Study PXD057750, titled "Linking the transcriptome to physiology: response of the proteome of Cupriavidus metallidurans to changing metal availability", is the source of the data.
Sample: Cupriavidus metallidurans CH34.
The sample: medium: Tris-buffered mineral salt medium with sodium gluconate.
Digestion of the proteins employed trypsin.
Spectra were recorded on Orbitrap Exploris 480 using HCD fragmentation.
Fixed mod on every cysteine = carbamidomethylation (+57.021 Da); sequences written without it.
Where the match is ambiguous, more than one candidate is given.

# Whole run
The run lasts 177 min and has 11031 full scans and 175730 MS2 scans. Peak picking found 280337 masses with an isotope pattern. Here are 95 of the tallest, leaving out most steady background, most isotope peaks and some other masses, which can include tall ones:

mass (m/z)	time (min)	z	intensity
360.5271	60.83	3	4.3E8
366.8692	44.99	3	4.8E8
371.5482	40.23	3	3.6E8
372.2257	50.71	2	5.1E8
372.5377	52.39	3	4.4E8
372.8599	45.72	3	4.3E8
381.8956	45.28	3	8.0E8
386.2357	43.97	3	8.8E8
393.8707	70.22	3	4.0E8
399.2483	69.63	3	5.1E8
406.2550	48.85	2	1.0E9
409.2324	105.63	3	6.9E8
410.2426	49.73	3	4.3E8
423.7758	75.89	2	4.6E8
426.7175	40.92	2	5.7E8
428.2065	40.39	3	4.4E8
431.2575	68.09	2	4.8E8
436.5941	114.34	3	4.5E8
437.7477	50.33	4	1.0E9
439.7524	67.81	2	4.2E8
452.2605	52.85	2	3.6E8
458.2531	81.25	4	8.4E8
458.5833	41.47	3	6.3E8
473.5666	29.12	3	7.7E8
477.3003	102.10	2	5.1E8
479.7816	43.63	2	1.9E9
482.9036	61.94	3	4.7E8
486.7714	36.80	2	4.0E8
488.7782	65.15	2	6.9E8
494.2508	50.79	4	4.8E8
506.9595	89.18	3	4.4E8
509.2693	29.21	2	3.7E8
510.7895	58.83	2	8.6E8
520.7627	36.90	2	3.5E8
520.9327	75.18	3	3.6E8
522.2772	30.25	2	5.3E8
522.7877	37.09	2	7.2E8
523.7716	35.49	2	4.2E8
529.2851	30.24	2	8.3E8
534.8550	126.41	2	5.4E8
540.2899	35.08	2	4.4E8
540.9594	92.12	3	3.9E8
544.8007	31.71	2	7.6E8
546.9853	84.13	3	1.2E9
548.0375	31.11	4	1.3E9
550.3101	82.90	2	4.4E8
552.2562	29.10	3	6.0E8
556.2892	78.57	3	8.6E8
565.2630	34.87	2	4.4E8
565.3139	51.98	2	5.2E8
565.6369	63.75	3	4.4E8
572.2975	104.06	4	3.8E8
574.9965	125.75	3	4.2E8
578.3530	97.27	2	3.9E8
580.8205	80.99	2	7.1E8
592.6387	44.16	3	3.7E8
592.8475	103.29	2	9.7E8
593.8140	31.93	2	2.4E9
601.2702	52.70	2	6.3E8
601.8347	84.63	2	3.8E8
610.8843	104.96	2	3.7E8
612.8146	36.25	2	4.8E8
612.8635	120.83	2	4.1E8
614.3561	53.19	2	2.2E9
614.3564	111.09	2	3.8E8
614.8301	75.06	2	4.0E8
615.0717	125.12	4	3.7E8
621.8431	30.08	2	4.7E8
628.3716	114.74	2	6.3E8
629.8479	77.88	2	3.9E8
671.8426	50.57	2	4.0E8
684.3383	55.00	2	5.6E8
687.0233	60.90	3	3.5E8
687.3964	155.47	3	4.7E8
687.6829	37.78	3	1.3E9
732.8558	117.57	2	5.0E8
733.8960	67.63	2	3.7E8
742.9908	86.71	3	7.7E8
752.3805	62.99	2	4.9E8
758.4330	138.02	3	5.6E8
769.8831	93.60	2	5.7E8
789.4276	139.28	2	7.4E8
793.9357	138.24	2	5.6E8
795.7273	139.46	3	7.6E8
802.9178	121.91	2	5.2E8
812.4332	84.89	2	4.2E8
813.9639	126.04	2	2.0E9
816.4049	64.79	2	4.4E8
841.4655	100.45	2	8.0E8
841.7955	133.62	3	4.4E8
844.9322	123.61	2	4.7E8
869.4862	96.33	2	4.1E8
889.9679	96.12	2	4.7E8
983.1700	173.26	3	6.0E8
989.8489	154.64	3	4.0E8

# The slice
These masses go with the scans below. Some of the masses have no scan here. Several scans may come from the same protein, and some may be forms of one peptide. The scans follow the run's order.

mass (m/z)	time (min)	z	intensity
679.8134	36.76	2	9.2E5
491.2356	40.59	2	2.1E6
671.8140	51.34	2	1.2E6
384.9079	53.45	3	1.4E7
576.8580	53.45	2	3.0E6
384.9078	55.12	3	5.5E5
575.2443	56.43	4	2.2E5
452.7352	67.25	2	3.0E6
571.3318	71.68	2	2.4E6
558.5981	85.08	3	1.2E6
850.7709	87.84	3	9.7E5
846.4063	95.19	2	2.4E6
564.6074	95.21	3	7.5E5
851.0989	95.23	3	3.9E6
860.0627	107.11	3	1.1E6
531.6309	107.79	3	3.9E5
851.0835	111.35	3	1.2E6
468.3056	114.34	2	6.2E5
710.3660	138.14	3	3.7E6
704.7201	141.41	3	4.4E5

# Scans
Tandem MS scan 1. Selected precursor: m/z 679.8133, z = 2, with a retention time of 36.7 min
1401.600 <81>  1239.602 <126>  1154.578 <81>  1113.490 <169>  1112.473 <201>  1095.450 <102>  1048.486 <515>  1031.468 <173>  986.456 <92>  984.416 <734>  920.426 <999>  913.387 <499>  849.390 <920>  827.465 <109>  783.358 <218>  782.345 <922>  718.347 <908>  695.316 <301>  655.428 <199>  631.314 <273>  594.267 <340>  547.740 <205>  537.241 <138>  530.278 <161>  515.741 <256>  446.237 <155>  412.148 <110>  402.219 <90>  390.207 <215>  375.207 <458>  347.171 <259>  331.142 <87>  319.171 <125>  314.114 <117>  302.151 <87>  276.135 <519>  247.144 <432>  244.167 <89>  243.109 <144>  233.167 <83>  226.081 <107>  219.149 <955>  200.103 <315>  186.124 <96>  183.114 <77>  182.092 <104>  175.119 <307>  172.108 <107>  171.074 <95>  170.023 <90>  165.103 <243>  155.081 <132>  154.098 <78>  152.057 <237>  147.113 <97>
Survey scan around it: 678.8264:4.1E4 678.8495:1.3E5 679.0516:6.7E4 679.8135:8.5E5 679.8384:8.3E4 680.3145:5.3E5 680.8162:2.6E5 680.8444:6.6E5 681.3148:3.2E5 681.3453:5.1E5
Match: VFQAMSTGM[+15.9949]AGSR 0.99
Fragment ions: internal QA-CO = 172.108, y1 = 175.119, internal QA = 200.103, a2 = 219.149, b2 = 247.144, internal FQ = 276.135, y3-NH3 = 302.151, y3 = 319.171, internal QAM = 331.142, internal FQA = 347.171, b3 = 375.207, y4 = 390.207, b4 = 446.237, y5 = 537.241, y11-H2O²⁺ = 547.740, y6 = 594.267, y7-CH4SO = 631.314, y7 = 695.316, y8-CH4SO = 718.347, y8 = 782.345, y9-CH4SO = 849.390, y9 = 913.387, y10-CH4SO = 920.426, y10 = 984.416, y11-CH4SO = 1048.486, y11-NH3 = 1095.450, y11 = 1112.473

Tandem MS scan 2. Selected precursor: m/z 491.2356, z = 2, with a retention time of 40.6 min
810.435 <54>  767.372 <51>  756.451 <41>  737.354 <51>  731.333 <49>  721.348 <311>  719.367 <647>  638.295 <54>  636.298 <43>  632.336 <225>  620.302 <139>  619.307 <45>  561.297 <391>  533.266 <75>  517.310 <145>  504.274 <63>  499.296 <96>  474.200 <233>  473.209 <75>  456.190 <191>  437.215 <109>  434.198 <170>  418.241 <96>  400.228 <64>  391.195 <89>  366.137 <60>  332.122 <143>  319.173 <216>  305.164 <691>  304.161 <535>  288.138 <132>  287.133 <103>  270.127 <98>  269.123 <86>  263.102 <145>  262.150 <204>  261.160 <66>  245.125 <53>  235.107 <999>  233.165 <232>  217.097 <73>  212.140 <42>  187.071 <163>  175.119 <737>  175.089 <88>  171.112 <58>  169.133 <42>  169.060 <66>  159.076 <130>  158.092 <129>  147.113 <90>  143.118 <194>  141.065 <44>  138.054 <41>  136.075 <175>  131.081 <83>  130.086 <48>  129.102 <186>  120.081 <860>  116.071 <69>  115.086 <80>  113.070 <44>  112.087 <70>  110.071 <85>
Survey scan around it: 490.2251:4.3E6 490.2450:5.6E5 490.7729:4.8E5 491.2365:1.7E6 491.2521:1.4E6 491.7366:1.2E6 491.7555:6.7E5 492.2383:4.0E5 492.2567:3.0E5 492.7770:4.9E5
Match: DFSAGIESR 0.99
Fragment ions: Imm-R-NH3 = 112.087, Imm-F = 120.081, internal SA-CO = 131.081, internal SA-H2O = 141.065, internal GI-CO = 143.118, y1-NH3 = 158.092, internal SA = 159.076, internal GI = 171.112, y1 = 175.119, a2 = 235.107, y2-NH3 = 245.125, y2 = 262.150, b2 = 263.102, b3-H2O = 332.122, y3 = 391.195, y4 = 504.274, y5 = 561.297, y6 = 632.336, y7 = 719.367

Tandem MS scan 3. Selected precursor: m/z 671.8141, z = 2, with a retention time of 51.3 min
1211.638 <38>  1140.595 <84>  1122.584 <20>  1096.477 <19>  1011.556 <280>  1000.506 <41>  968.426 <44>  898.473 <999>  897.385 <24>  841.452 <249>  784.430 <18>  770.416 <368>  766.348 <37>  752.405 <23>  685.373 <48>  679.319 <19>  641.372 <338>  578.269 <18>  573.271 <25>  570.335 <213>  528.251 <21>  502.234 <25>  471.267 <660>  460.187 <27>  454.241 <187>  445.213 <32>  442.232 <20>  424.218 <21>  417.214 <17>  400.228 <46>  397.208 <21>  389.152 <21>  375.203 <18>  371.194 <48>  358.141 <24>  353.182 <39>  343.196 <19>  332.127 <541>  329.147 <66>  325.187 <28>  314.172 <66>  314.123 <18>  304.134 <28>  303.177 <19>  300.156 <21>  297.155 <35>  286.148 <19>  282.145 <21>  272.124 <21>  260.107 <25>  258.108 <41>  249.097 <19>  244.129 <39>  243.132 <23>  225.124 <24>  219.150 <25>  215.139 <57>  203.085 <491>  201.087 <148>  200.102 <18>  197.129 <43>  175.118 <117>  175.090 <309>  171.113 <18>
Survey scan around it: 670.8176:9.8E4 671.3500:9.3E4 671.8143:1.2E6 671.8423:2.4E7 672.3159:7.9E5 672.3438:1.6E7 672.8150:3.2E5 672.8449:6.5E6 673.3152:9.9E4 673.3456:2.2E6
Against scan 1, this peptide measures about 16.00 Da lighter. Shared peaks include that scan's b3 and y1. Shifted by that mass: scan 1's y6 to 578.269, y7 to 679.319, y8 to 766.348, y9 to 897.385, y10 to 968.426.
Match: VFQAMSTGMAGSR 0.90
Fragment ions: y1 = 175.118, a2 = 219.150, b3 = 375.203, y6 = 578.269, y7 = 679.319, y8 = 766.348, y9 = 897.385, y10 = 968.426, y11 = 1096.477
Likely also present: MAELGAEAVPAQR [z=2] - b2 = 203.085, y2 = 303.177, b3 = 332.127, b4 = 445.213, y4 = 471.267, b5 = 502.234, y5 = 570.335, b6 = 573.271, y6 = 641.372, y7 = 770.416, y8 = 841.452, y9 = 898.473, y10 = 1011.556, y11 = 1140.595, y12 = 1211.638

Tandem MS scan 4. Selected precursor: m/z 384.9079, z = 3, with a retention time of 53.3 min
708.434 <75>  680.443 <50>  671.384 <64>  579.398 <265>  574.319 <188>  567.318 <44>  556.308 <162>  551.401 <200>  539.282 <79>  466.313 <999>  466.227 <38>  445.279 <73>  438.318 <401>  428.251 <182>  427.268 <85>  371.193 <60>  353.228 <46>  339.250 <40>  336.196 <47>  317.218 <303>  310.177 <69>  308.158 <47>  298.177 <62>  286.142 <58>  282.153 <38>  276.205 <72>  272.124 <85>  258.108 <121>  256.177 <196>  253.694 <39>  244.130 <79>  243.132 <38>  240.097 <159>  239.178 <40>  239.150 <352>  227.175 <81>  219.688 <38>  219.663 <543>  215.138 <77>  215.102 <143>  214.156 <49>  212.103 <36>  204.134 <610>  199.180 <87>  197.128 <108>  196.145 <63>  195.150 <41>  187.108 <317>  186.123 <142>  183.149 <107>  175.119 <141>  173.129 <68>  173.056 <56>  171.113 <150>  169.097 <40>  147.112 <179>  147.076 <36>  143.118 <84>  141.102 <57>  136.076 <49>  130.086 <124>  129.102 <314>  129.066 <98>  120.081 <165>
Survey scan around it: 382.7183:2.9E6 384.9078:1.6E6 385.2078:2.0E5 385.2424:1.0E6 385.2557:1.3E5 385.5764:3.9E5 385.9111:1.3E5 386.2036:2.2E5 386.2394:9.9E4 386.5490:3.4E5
Match: VRPLLEQIGK 0.99
Fragment ions: b2-NH3²⁺ = 120.081, y1-H2O = 129.102, y1-NH3 = 130.086, internal IG-CO = 143.118, y1 = 147.112, internal IG = 171.113, y2-H2O = 186.123, y2-NH3 = 187.108, internal LL-CO = 199.180, y2 = 204.134, internal LE-CO = 215.138, internal LL = 227.175, b2-NH3 = 239.150, internal EQ-H2O = 240.097, internal LE = 243.132, b2 = 256.177, internal EQ = 258.108, y3 = 317.218, b3 = 353.228, internal LEQ = 371.193, y4-H2O = 427.268, y4-NH3 = 428.251, a4 = 438.318, y4 = 445.279, b4 = 466.313, a5 = 551.401, y5-H2O = 556.308, y5 = 574.319, b5 = 579.398, a6 = 680.443, b6 = 708.434

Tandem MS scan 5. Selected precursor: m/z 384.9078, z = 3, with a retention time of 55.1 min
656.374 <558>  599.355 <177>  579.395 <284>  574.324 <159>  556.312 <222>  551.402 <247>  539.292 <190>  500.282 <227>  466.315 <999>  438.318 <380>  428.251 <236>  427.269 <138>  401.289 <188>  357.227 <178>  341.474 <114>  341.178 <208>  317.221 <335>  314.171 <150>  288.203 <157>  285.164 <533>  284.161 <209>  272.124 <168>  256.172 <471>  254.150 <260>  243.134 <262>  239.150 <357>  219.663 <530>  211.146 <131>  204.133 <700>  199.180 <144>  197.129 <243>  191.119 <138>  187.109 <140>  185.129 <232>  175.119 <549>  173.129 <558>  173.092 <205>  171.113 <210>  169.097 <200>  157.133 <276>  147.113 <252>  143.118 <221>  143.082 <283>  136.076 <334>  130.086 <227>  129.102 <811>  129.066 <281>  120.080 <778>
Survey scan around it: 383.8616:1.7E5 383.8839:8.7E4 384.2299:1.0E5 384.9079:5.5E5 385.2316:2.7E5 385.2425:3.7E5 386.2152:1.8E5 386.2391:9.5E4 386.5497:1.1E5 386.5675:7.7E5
The same precursor as scan 4, but 2 min later. Recurring here: scan 4's b2, b4, b5, y1, y2, y3 and y5.
Match: VRPLLEQIGK 0.99
Fragment ions: b2-NH3²⁺ = 120.080, y1-H2O = 129.102, y1-NH3 = 130.086, y1 = 147.113, y2-NH3 = 187.109, y2 = 204.133, b2-NH3 = 239.150, b2 = 256.172, y3 = 317.221, y4-H2O = 427.269, y4-NH3 = 428.251, a4 = 438.318, b4 = 466.315, a5 = 551.402, y5-H2O = 556.312, y5 = 574.324, b5 = 579.395

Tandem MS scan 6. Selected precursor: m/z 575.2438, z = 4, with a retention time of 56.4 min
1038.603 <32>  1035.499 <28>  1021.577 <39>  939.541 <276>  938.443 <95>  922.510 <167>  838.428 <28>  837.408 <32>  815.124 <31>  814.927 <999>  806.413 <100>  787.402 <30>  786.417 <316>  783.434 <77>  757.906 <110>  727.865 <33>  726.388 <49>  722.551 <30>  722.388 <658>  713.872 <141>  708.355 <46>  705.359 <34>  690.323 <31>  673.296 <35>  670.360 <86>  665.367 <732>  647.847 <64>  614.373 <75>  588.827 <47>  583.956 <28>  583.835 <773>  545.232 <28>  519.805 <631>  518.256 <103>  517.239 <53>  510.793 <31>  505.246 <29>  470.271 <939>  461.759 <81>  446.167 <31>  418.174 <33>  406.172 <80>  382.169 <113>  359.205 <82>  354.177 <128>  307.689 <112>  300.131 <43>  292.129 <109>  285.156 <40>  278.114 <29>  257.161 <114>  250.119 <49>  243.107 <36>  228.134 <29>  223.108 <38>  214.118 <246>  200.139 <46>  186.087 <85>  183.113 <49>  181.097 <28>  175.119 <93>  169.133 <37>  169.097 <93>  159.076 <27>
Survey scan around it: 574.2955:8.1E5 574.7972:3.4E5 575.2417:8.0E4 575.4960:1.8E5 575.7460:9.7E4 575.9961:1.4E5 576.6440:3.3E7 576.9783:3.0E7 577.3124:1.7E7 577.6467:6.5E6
Match: none found

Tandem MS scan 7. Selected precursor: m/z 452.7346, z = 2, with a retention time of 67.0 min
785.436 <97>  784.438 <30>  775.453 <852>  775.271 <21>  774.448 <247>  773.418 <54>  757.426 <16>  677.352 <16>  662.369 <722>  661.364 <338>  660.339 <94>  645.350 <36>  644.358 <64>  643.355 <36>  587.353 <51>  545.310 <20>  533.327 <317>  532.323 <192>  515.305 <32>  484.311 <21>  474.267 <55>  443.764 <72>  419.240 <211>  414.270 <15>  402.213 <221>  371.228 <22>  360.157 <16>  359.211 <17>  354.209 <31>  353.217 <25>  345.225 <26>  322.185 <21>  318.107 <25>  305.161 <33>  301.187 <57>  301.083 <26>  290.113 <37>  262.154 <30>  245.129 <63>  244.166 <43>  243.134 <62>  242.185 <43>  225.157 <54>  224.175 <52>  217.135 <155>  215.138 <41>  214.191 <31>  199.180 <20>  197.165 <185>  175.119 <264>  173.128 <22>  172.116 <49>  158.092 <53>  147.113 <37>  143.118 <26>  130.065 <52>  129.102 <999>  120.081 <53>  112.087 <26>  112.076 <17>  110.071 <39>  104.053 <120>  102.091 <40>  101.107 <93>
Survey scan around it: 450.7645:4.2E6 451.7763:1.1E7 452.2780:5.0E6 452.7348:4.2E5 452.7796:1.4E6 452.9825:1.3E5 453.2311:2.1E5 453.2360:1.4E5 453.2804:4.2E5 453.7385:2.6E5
Match: MLDMLGPK 0.90
Fragment ions: Imm-K = 101.107, Imm-M = 104.053, y1-H2O = 129.102, y1 = 147.113, a2 = 217.135, y2 = 244.166, b2 = 245.129, y3 = 301.187, b3 = 360.157, y4 = 414.270, y5 = 545.310, y6 = 660.339, y7 = 773.418
Likely also present: KLELPFR [z=2] - y1 = 175.119, b2 = 242.185, y2 = 322.185, b3 = 371.228, y3 = 419.240, b4 = 484.311, y4 = 532.323, y5 = 661.364, y6 = 774.448

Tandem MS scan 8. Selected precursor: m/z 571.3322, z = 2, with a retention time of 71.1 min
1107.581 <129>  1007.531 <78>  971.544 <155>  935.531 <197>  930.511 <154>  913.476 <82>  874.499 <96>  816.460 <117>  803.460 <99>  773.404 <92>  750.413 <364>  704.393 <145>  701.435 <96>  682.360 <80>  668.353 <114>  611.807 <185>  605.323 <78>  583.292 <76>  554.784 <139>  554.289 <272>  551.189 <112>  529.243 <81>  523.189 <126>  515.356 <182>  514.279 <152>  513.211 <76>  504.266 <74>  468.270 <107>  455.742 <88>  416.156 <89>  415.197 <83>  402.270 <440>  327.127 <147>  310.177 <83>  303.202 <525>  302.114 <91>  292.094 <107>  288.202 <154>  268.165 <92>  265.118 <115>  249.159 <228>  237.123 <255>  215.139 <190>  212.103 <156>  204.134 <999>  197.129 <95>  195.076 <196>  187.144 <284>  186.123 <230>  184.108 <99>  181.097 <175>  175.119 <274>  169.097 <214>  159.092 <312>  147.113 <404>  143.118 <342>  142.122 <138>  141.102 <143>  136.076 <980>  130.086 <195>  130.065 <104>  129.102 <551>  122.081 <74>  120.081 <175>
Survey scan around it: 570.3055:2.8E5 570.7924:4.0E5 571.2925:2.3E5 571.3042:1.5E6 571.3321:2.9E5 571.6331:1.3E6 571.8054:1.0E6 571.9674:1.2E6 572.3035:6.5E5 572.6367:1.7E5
Match: no peptide assigned

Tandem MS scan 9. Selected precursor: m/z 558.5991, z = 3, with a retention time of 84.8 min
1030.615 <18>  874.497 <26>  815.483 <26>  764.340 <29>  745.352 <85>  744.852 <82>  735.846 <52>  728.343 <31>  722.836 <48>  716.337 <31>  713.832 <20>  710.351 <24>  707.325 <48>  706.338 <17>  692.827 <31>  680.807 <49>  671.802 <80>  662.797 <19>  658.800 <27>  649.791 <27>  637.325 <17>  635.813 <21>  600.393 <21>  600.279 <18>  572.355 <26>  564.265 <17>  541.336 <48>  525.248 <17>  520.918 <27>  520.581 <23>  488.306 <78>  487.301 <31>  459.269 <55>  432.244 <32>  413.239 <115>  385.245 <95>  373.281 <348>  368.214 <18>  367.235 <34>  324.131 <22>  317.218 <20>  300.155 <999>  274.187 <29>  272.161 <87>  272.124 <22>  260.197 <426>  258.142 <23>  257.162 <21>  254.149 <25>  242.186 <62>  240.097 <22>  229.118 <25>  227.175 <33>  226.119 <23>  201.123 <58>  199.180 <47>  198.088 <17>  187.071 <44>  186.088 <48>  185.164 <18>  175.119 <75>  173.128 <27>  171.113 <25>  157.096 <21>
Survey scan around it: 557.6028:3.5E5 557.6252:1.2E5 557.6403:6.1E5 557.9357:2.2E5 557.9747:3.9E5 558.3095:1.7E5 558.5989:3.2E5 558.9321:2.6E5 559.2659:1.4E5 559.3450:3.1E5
Match: unassigned

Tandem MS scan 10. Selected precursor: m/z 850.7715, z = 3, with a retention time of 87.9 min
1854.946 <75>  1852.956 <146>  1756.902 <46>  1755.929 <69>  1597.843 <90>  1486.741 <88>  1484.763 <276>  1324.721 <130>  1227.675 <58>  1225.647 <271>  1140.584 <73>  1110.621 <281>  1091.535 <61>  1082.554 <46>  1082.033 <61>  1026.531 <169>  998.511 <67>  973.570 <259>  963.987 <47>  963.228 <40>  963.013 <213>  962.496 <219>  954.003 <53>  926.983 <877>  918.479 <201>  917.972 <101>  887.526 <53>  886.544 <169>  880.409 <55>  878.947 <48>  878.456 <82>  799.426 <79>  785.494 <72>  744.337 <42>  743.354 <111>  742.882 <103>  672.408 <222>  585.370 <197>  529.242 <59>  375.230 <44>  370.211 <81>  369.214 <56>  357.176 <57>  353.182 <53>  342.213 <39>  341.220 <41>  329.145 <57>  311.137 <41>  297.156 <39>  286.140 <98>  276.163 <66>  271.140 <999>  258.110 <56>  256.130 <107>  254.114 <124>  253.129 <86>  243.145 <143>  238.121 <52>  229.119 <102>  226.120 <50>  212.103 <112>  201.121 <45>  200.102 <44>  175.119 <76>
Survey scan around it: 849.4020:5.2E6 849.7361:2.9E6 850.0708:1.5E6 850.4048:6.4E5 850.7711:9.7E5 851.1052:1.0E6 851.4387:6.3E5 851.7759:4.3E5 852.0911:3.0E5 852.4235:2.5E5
Match: NGVVEGAAPGTICVDHSTISPIVTR 0.99
Fragment ions: y1 = 175.119, internal GAA = 200.102, internal IS = 201.121, internal APG = 226.120, internal VE = 229.119, internal PGT-H2O = 238.121, a3 = 243.145, b3-H2O = 253.129, b3-NH3 = 254.114, internal PGT = 256.130, internal EGA = 258.110, b3 = 271.140, y2 = 276.163, internal VEG = 286.140, internal GAAP = 297.156, internal EGAA = 329.145, a4 = 342.213, b4-NH3 = 353.182, internal VEGA = 357.176, internal PGTI = 369.214, b4 = 370.211, y3 = 375.230, internal PGTIC = 529.242, y5 = 585.370, y6 = 672.408, y13²⁺ = 742.882, y7 = 785.494, y14²⁺ = 799.426, y16²⁺ = 878.456, y8 = 886.544, y17-H2O²⁺ = 917.972, y17-NH3²⁺ = 918.479, y17²⁺ = 926.983, y18-NH3²⁺ = 954.003, y18²⁺ = 962.496, y9 = 973.570, y20²⁺ = 1026.531, y21-H2O²⁺ = 1082.033, y21-NH3²⁺ = 1082.554, y10 = 1110.621, y22²⁺ = 1140.584, y11 = 1225.647, y12 = 1324.721, y13 = 1484.763, y14 = 1597.843, y16 = 1755.929, y17 = 1852.956

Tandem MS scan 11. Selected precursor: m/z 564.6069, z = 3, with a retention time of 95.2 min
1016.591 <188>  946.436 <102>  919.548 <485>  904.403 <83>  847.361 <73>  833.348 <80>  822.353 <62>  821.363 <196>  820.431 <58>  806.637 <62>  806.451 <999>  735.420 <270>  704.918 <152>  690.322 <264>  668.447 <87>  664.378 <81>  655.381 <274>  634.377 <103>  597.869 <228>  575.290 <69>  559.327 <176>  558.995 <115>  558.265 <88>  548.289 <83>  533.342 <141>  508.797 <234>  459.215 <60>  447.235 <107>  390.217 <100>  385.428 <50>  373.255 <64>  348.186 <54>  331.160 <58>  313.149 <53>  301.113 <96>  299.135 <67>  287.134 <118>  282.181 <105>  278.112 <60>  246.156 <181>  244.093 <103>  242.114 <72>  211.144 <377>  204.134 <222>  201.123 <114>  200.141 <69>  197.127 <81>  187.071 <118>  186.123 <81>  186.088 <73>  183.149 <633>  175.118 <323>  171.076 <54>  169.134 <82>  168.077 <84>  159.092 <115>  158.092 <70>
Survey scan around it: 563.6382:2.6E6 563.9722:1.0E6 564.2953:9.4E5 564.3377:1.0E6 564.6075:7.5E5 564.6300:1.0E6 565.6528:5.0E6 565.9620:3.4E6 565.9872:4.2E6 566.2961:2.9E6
Match: ATSAQLGELMDQGWGK 0.99
Fragment ions: Imm-W = 159.092, y2-H2O = 186.123, y2 = 204.134, b3-H2O = 242.114, b4-H2O = 313.149, b4 = 331.160, y3 = 390.217, y4 = 447.235, b5 = 459.215, y5-NH3 = 558.265, y5 = 575.290, y6 = 690.322, y7 = 821.363

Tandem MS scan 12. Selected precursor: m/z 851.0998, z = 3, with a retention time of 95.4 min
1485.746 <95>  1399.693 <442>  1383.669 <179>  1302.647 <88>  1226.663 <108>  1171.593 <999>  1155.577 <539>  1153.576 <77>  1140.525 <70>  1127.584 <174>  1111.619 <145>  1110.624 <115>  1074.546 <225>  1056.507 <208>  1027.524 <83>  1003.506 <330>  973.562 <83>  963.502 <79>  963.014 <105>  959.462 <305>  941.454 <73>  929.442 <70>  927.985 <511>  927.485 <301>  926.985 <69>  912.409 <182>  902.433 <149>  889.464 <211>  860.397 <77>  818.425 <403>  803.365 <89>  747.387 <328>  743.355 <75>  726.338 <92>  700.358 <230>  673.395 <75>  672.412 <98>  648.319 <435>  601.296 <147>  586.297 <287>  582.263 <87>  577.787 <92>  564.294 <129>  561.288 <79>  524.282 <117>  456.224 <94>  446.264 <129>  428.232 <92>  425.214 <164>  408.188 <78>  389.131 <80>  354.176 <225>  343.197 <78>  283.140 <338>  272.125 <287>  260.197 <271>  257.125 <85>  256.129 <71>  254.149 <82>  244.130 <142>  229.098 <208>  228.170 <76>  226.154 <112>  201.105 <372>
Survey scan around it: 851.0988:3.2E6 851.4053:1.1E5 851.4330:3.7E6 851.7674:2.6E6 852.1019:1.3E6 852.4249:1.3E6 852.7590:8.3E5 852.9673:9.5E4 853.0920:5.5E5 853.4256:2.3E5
Compared with scan 10, this peptide measures about 0.98 Da heavier. Recurring here: that scan's y6, y9, y10 and y17²⁺. Moved by the same mass: that scan's b3 to 272.125.
Match: N[+0.9840]GVVEGAAPGTICVDHSTISPIVTR 0.50
Fragment ions: a3 = 244.130, b3 = 272.125, y6 = 672.412, y17²⁺ = 926.985, y9 = 973.562, y10 = 1110.624, y10 iso1 = 1111.619

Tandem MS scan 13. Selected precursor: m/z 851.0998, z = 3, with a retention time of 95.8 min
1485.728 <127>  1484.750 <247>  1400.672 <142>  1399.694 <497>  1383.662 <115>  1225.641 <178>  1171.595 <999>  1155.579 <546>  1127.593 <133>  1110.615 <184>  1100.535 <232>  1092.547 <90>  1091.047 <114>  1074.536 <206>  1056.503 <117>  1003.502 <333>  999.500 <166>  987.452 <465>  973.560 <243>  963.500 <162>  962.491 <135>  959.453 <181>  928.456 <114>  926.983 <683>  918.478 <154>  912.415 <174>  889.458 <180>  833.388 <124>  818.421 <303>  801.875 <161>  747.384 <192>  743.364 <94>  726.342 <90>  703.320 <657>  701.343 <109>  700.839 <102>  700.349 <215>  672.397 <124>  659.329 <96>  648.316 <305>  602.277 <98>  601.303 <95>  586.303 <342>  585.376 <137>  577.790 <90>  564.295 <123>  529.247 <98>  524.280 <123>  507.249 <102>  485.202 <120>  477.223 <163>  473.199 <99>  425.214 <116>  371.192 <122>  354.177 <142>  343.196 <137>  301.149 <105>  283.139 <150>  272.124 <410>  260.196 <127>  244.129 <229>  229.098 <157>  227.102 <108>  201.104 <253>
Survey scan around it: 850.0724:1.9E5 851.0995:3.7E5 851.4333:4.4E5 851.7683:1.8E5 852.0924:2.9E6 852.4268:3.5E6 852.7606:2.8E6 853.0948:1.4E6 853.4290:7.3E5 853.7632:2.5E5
Against scan 10, the neutral mass is about 0.98 Da heavier. Shared peaks include that scan's y5, y6, y9, y10, y11, y13, y17²⁺ and y18²⁺. Moved by the same mass: scan 10's b3 to 272.124, b4 to 371.192.
Match: N[+0.9840]GVVEGAAPGTICVDHSTISPIVTR 0.85
Fragment ions: a3 = 244.129, b3 = 272.124, a4 = 343.196, b4 = 371.192, y5 = 585.376, y6 = 672.397, b17²⁺ = 833.388, y17-NH3²⁺ = 918.478, y17²⁺ = 926.983, y18²⁺ = 962.491, y9 = 973.560, y21²⁺ = 1091.047, y10 = 1110.615, y11 = 1225.641, y13 = 1484.750

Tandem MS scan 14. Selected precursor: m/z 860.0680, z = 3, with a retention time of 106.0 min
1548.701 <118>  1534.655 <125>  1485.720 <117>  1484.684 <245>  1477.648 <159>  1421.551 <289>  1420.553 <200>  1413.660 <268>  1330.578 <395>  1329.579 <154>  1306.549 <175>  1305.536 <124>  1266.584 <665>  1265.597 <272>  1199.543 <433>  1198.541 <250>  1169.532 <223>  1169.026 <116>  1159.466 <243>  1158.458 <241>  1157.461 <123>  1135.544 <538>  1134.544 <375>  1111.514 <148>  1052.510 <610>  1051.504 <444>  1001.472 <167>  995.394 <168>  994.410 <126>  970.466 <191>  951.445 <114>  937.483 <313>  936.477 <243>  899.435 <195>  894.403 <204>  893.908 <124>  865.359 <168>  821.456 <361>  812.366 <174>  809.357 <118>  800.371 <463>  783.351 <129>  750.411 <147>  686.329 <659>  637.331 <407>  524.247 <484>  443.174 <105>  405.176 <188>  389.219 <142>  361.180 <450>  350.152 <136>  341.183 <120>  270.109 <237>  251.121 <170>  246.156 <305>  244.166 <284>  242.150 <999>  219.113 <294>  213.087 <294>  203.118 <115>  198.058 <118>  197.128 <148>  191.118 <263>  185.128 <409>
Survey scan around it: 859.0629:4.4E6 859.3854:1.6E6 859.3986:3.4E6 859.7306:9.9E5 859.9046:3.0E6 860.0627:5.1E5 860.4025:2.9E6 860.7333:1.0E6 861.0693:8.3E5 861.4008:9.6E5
Match: no peptide assigned

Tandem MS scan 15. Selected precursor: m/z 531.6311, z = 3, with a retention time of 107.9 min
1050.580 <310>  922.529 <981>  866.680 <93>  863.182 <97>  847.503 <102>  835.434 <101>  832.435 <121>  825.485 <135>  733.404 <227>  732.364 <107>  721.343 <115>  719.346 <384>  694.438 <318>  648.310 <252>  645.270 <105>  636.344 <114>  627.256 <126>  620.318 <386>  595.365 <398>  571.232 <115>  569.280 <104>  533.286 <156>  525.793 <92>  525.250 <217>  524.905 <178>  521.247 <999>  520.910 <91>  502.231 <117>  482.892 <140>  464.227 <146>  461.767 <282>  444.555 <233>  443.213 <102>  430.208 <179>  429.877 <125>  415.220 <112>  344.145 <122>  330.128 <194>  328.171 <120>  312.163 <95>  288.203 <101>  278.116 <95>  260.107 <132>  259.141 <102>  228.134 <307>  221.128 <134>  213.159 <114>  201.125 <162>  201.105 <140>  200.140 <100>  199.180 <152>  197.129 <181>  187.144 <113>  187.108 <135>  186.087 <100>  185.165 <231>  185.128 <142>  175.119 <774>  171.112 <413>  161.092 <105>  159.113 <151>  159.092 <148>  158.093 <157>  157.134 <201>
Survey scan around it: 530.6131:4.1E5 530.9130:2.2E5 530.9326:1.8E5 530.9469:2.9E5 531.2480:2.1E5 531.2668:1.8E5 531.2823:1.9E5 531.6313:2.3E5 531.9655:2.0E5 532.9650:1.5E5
Match: IGLGAMGAPMVGHLIR 0.99
Fragment ions: y1-NH3 = 158.093, b2 = 171.112, y1 = 175.119, internal GLG = 228.134, internal GAM = 260.107, y2 = 288.203, internal PMV = 328.171, y8²⁺ = 461.767, y10²⁺ = 525.793, y5 = 595.365, y6 = 694.438, y7 = 825.485, y8 = 922.529, y10 = 1050.580

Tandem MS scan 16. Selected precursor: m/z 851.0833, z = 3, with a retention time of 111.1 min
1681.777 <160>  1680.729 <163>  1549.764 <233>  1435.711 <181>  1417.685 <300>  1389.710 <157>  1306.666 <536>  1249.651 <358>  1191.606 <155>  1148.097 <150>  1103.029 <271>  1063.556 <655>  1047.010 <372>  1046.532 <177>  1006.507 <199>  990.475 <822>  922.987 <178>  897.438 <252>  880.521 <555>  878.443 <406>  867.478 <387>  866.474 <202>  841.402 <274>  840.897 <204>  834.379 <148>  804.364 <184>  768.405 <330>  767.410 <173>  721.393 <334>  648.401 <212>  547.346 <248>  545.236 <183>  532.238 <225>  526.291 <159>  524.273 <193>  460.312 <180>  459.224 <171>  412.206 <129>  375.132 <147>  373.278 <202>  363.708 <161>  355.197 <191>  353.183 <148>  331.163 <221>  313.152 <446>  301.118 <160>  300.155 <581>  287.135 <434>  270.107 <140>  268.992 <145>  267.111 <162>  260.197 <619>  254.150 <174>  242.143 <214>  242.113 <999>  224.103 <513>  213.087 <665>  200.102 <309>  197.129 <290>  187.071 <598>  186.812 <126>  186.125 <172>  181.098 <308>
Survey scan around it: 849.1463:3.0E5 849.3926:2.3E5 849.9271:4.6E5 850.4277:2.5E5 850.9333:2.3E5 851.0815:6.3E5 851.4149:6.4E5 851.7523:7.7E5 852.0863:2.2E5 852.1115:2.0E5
Compared with scan 11, this peptide measures about 859.43 Da heavier. Recurring here: scan 11's b4 and b5. Shifted by that mass: that scan's y2 to 1063.556 (y10 here), y3 to 1249.651 (y11 here), y4 to 1306.666 (y12 here), y6 to 1549.764 (y14 here).
Match: ATSAQLGELMDQGWGKDDTSSLLK 0.99
Fragment ions: internal GK = 186.125, internal GE = 187.071, internal AQ = 200.102, b3-H2O = 242.113, y2 = 260.197, internal SAQ = 287.135, internal LGE = 300.155, b4-H2O = 313.152, b4 = 331.163, y3 = 373.278, internal MDQ = 375.132, b5 = 459.224, y4 = 460.312, y5 = 547.346, y6 = 648.401, y15²⁺ = 840.897, y15²⁺ iso1 = 841.402, y8 = 878.443, y16²⁺ = 897.438, y18²⁺ = 990.475, y10-NH3 = 1046.532, y19²⁺ = 1047.010, y10 = 1063.556, y11 = 1249.651, y12 = 1306.666, y13-NH3 = 1417.685, y14 = 1549.764

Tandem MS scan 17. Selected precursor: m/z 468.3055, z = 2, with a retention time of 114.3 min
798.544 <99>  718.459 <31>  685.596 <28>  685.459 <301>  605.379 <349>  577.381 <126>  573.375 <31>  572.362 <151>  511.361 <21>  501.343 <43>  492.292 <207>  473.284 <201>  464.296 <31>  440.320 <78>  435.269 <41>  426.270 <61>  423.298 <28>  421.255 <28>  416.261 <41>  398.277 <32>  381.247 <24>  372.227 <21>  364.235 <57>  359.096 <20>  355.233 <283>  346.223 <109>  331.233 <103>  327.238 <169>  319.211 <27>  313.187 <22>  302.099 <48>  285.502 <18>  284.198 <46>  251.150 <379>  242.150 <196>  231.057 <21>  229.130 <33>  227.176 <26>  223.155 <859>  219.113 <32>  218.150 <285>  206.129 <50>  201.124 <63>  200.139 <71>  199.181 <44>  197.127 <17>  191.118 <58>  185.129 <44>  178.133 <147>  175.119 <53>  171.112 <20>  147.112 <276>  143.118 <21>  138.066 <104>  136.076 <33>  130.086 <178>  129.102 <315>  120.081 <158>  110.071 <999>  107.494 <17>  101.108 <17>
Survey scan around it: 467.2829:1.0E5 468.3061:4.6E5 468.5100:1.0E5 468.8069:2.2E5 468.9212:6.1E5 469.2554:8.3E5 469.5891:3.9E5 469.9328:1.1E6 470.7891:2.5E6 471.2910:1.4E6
Match: none found

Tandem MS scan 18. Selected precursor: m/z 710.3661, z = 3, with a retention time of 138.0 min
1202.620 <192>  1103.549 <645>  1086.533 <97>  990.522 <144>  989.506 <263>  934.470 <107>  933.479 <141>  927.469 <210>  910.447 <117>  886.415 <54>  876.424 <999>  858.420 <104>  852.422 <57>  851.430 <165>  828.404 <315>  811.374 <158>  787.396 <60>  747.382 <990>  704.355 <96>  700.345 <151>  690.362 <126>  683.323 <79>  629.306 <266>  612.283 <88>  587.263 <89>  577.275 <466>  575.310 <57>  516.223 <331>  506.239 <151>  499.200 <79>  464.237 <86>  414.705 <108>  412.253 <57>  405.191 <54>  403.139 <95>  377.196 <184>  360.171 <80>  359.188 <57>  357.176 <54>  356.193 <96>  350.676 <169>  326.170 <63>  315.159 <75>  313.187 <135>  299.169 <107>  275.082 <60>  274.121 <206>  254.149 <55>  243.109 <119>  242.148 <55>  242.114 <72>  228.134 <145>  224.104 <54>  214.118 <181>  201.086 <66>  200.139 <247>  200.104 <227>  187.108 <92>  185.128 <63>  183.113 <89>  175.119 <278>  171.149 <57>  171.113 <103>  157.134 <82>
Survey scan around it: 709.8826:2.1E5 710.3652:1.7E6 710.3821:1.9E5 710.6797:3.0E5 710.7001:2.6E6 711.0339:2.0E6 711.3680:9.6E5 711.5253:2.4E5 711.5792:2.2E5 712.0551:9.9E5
Match: LCNQIAQVVNIEGIAEAMR 0.99
Fragment ions: internal IA-CO = 157.134, internal GI = 171.113, y1 = 175.119, internal IA = 185.128, internal AQ = 200.104, internal QV-CO = 200.139, internal AE = 201.086, internal VN = 214.118, internal QV = 228.134, internal QI = 242.148, internal NQ = 243.109, b2 = 274.121, internal CN = 275.082, internal AQV = 299.169, internal QIA = 313.187, internal NQI = 356.193, internal NIE = 357.176, y3-H2O = 359.188, a3 = 360.171, y3 = 377.196, internal CNQ = 403.139, internal IAQV = 412.253, b4-NH3 = 499.200, y4 = 506.239, b4 = 516.223, y5 = 577.275, b5-NH3 = 612.283, b5 = 629.306, b6-NH3 = 683.323, y6 = 690.362, b6 = 700.345, p-H2O³⁺ = 704.355, y7 = 747.382, b7-NH3 = 811.374, b7 = 828.404, y8-H2O = 858.420, y8 = 876.424, b8-NH3 = 910.447, b8 = 927.469, y9 = 989.506, y10-NH3 = 1086.533, y10 = 1103.549, y11 = 1202.620

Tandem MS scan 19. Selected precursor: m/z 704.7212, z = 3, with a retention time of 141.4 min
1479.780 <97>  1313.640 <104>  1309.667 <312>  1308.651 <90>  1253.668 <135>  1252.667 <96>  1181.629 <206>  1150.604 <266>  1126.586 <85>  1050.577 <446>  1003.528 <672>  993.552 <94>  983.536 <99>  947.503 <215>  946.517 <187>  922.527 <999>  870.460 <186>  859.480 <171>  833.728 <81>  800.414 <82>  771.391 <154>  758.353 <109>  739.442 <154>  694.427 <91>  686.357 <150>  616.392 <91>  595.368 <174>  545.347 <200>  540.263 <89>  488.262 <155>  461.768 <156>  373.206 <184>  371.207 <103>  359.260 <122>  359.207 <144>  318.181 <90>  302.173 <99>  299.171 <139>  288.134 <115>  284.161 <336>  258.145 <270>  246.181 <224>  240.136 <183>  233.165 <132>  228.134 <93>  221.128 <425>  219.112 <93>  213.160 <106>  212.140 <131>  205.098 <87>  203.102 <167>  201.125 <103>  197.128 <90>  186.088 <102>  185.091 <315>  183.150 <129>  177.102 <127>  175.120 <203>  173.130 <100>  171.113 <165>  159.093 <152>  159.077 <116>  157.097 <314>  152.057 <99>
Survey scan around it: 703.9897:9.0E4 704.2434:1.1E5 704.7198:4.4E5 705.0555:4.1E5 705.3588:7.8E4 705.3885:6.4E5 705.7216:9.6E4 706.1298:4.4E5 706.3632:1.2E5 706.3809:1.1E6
Relative to scan 15, the neutral mass is about 519.27 Da heavier. The peaks in common include scan 15's y1, y5, y6, y8, y8²⁺ and y10.
Match: TTVAFIGLGAMGAPMVGHLIR 0.99
Fragment ions: y1 = 175.120, b2-H2O = 185.091, b2 = 203.102, internal GLG = 228.134, b3-H2O = 284.161, internal MVG = 288.134, internal GLGA = 299.171, b3 = 302.173, internal VAF = 318.181, b4 = 373.206, y8²⁺ = 461.768, y5 = 595.368, y6 = 694.427, y17²⁺ = 870.460, y8 = 922.527, y9 = 993.552, y10 = 1050.577, y11 = 1181.629, y12 = 1252.667, y12 iso1 = 1253.668, y13 = 1309.667, y15 = 1479.780

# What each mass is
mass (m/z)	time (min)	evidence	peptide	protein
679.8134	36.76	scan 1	VFQAMSTGM[+15.9949]AGSR	garR
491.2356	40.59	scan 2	DFSAGIESR	garR
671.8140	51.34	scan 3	VFQAMSTGMAGSR	garR
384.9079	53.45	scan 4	VRPLLEQIGK	garR
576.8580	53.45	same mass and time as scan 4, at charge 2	VRPLLEQIGK	garR
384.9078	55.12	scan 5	VRPLLEQIGK	garR
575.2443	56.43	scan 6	unlabelled	-
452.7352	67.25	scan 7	MLDMLGPK	garR
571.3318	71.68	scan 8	unlabelled	-
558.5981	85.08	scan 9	unlabelled	-
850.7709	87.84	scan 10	NGVVEGAAPGTICVDHSTISPIVTR	garR
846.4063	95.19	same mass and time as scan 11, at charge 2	ATSAQLGELMDQGWGK	garR
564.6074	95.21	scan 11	ATSAQLGELMDQGWGK	garR
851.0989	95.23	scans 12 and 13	N[+0.9840]GVVEGAAPGTICVDHSTISPIVTR	garR
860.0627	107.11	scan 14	unlabelled	-
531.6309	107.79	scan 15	IGLGAMGAPMVGHLIR	garR
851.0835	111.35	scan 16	ATSAQLGELMDQGWGKDDTSSLLK	garR
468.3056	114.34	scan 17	unlabelled	-
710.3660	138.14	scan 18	LCNQIAQVVNIEGIAEAMR	garR
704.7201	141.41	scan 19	TTVAFIGLGAMGAPMVGHLIR	garR

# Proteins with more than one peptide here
- Scans 1, 2, 3, 4, 5, 7, 10, 11, 13, 15, 16, 18 and 19: 10 peptides of 2-hydroxy-3-oxopropionate reductase (Tartronate semialdehyde reductase) (garR, Q1LJI2). These scans cover residues 2-22, 79-103, 147-156, 172-190, 202-222, 227-235 and 260-283 of its 289 residues. Scan 12 may belong here too.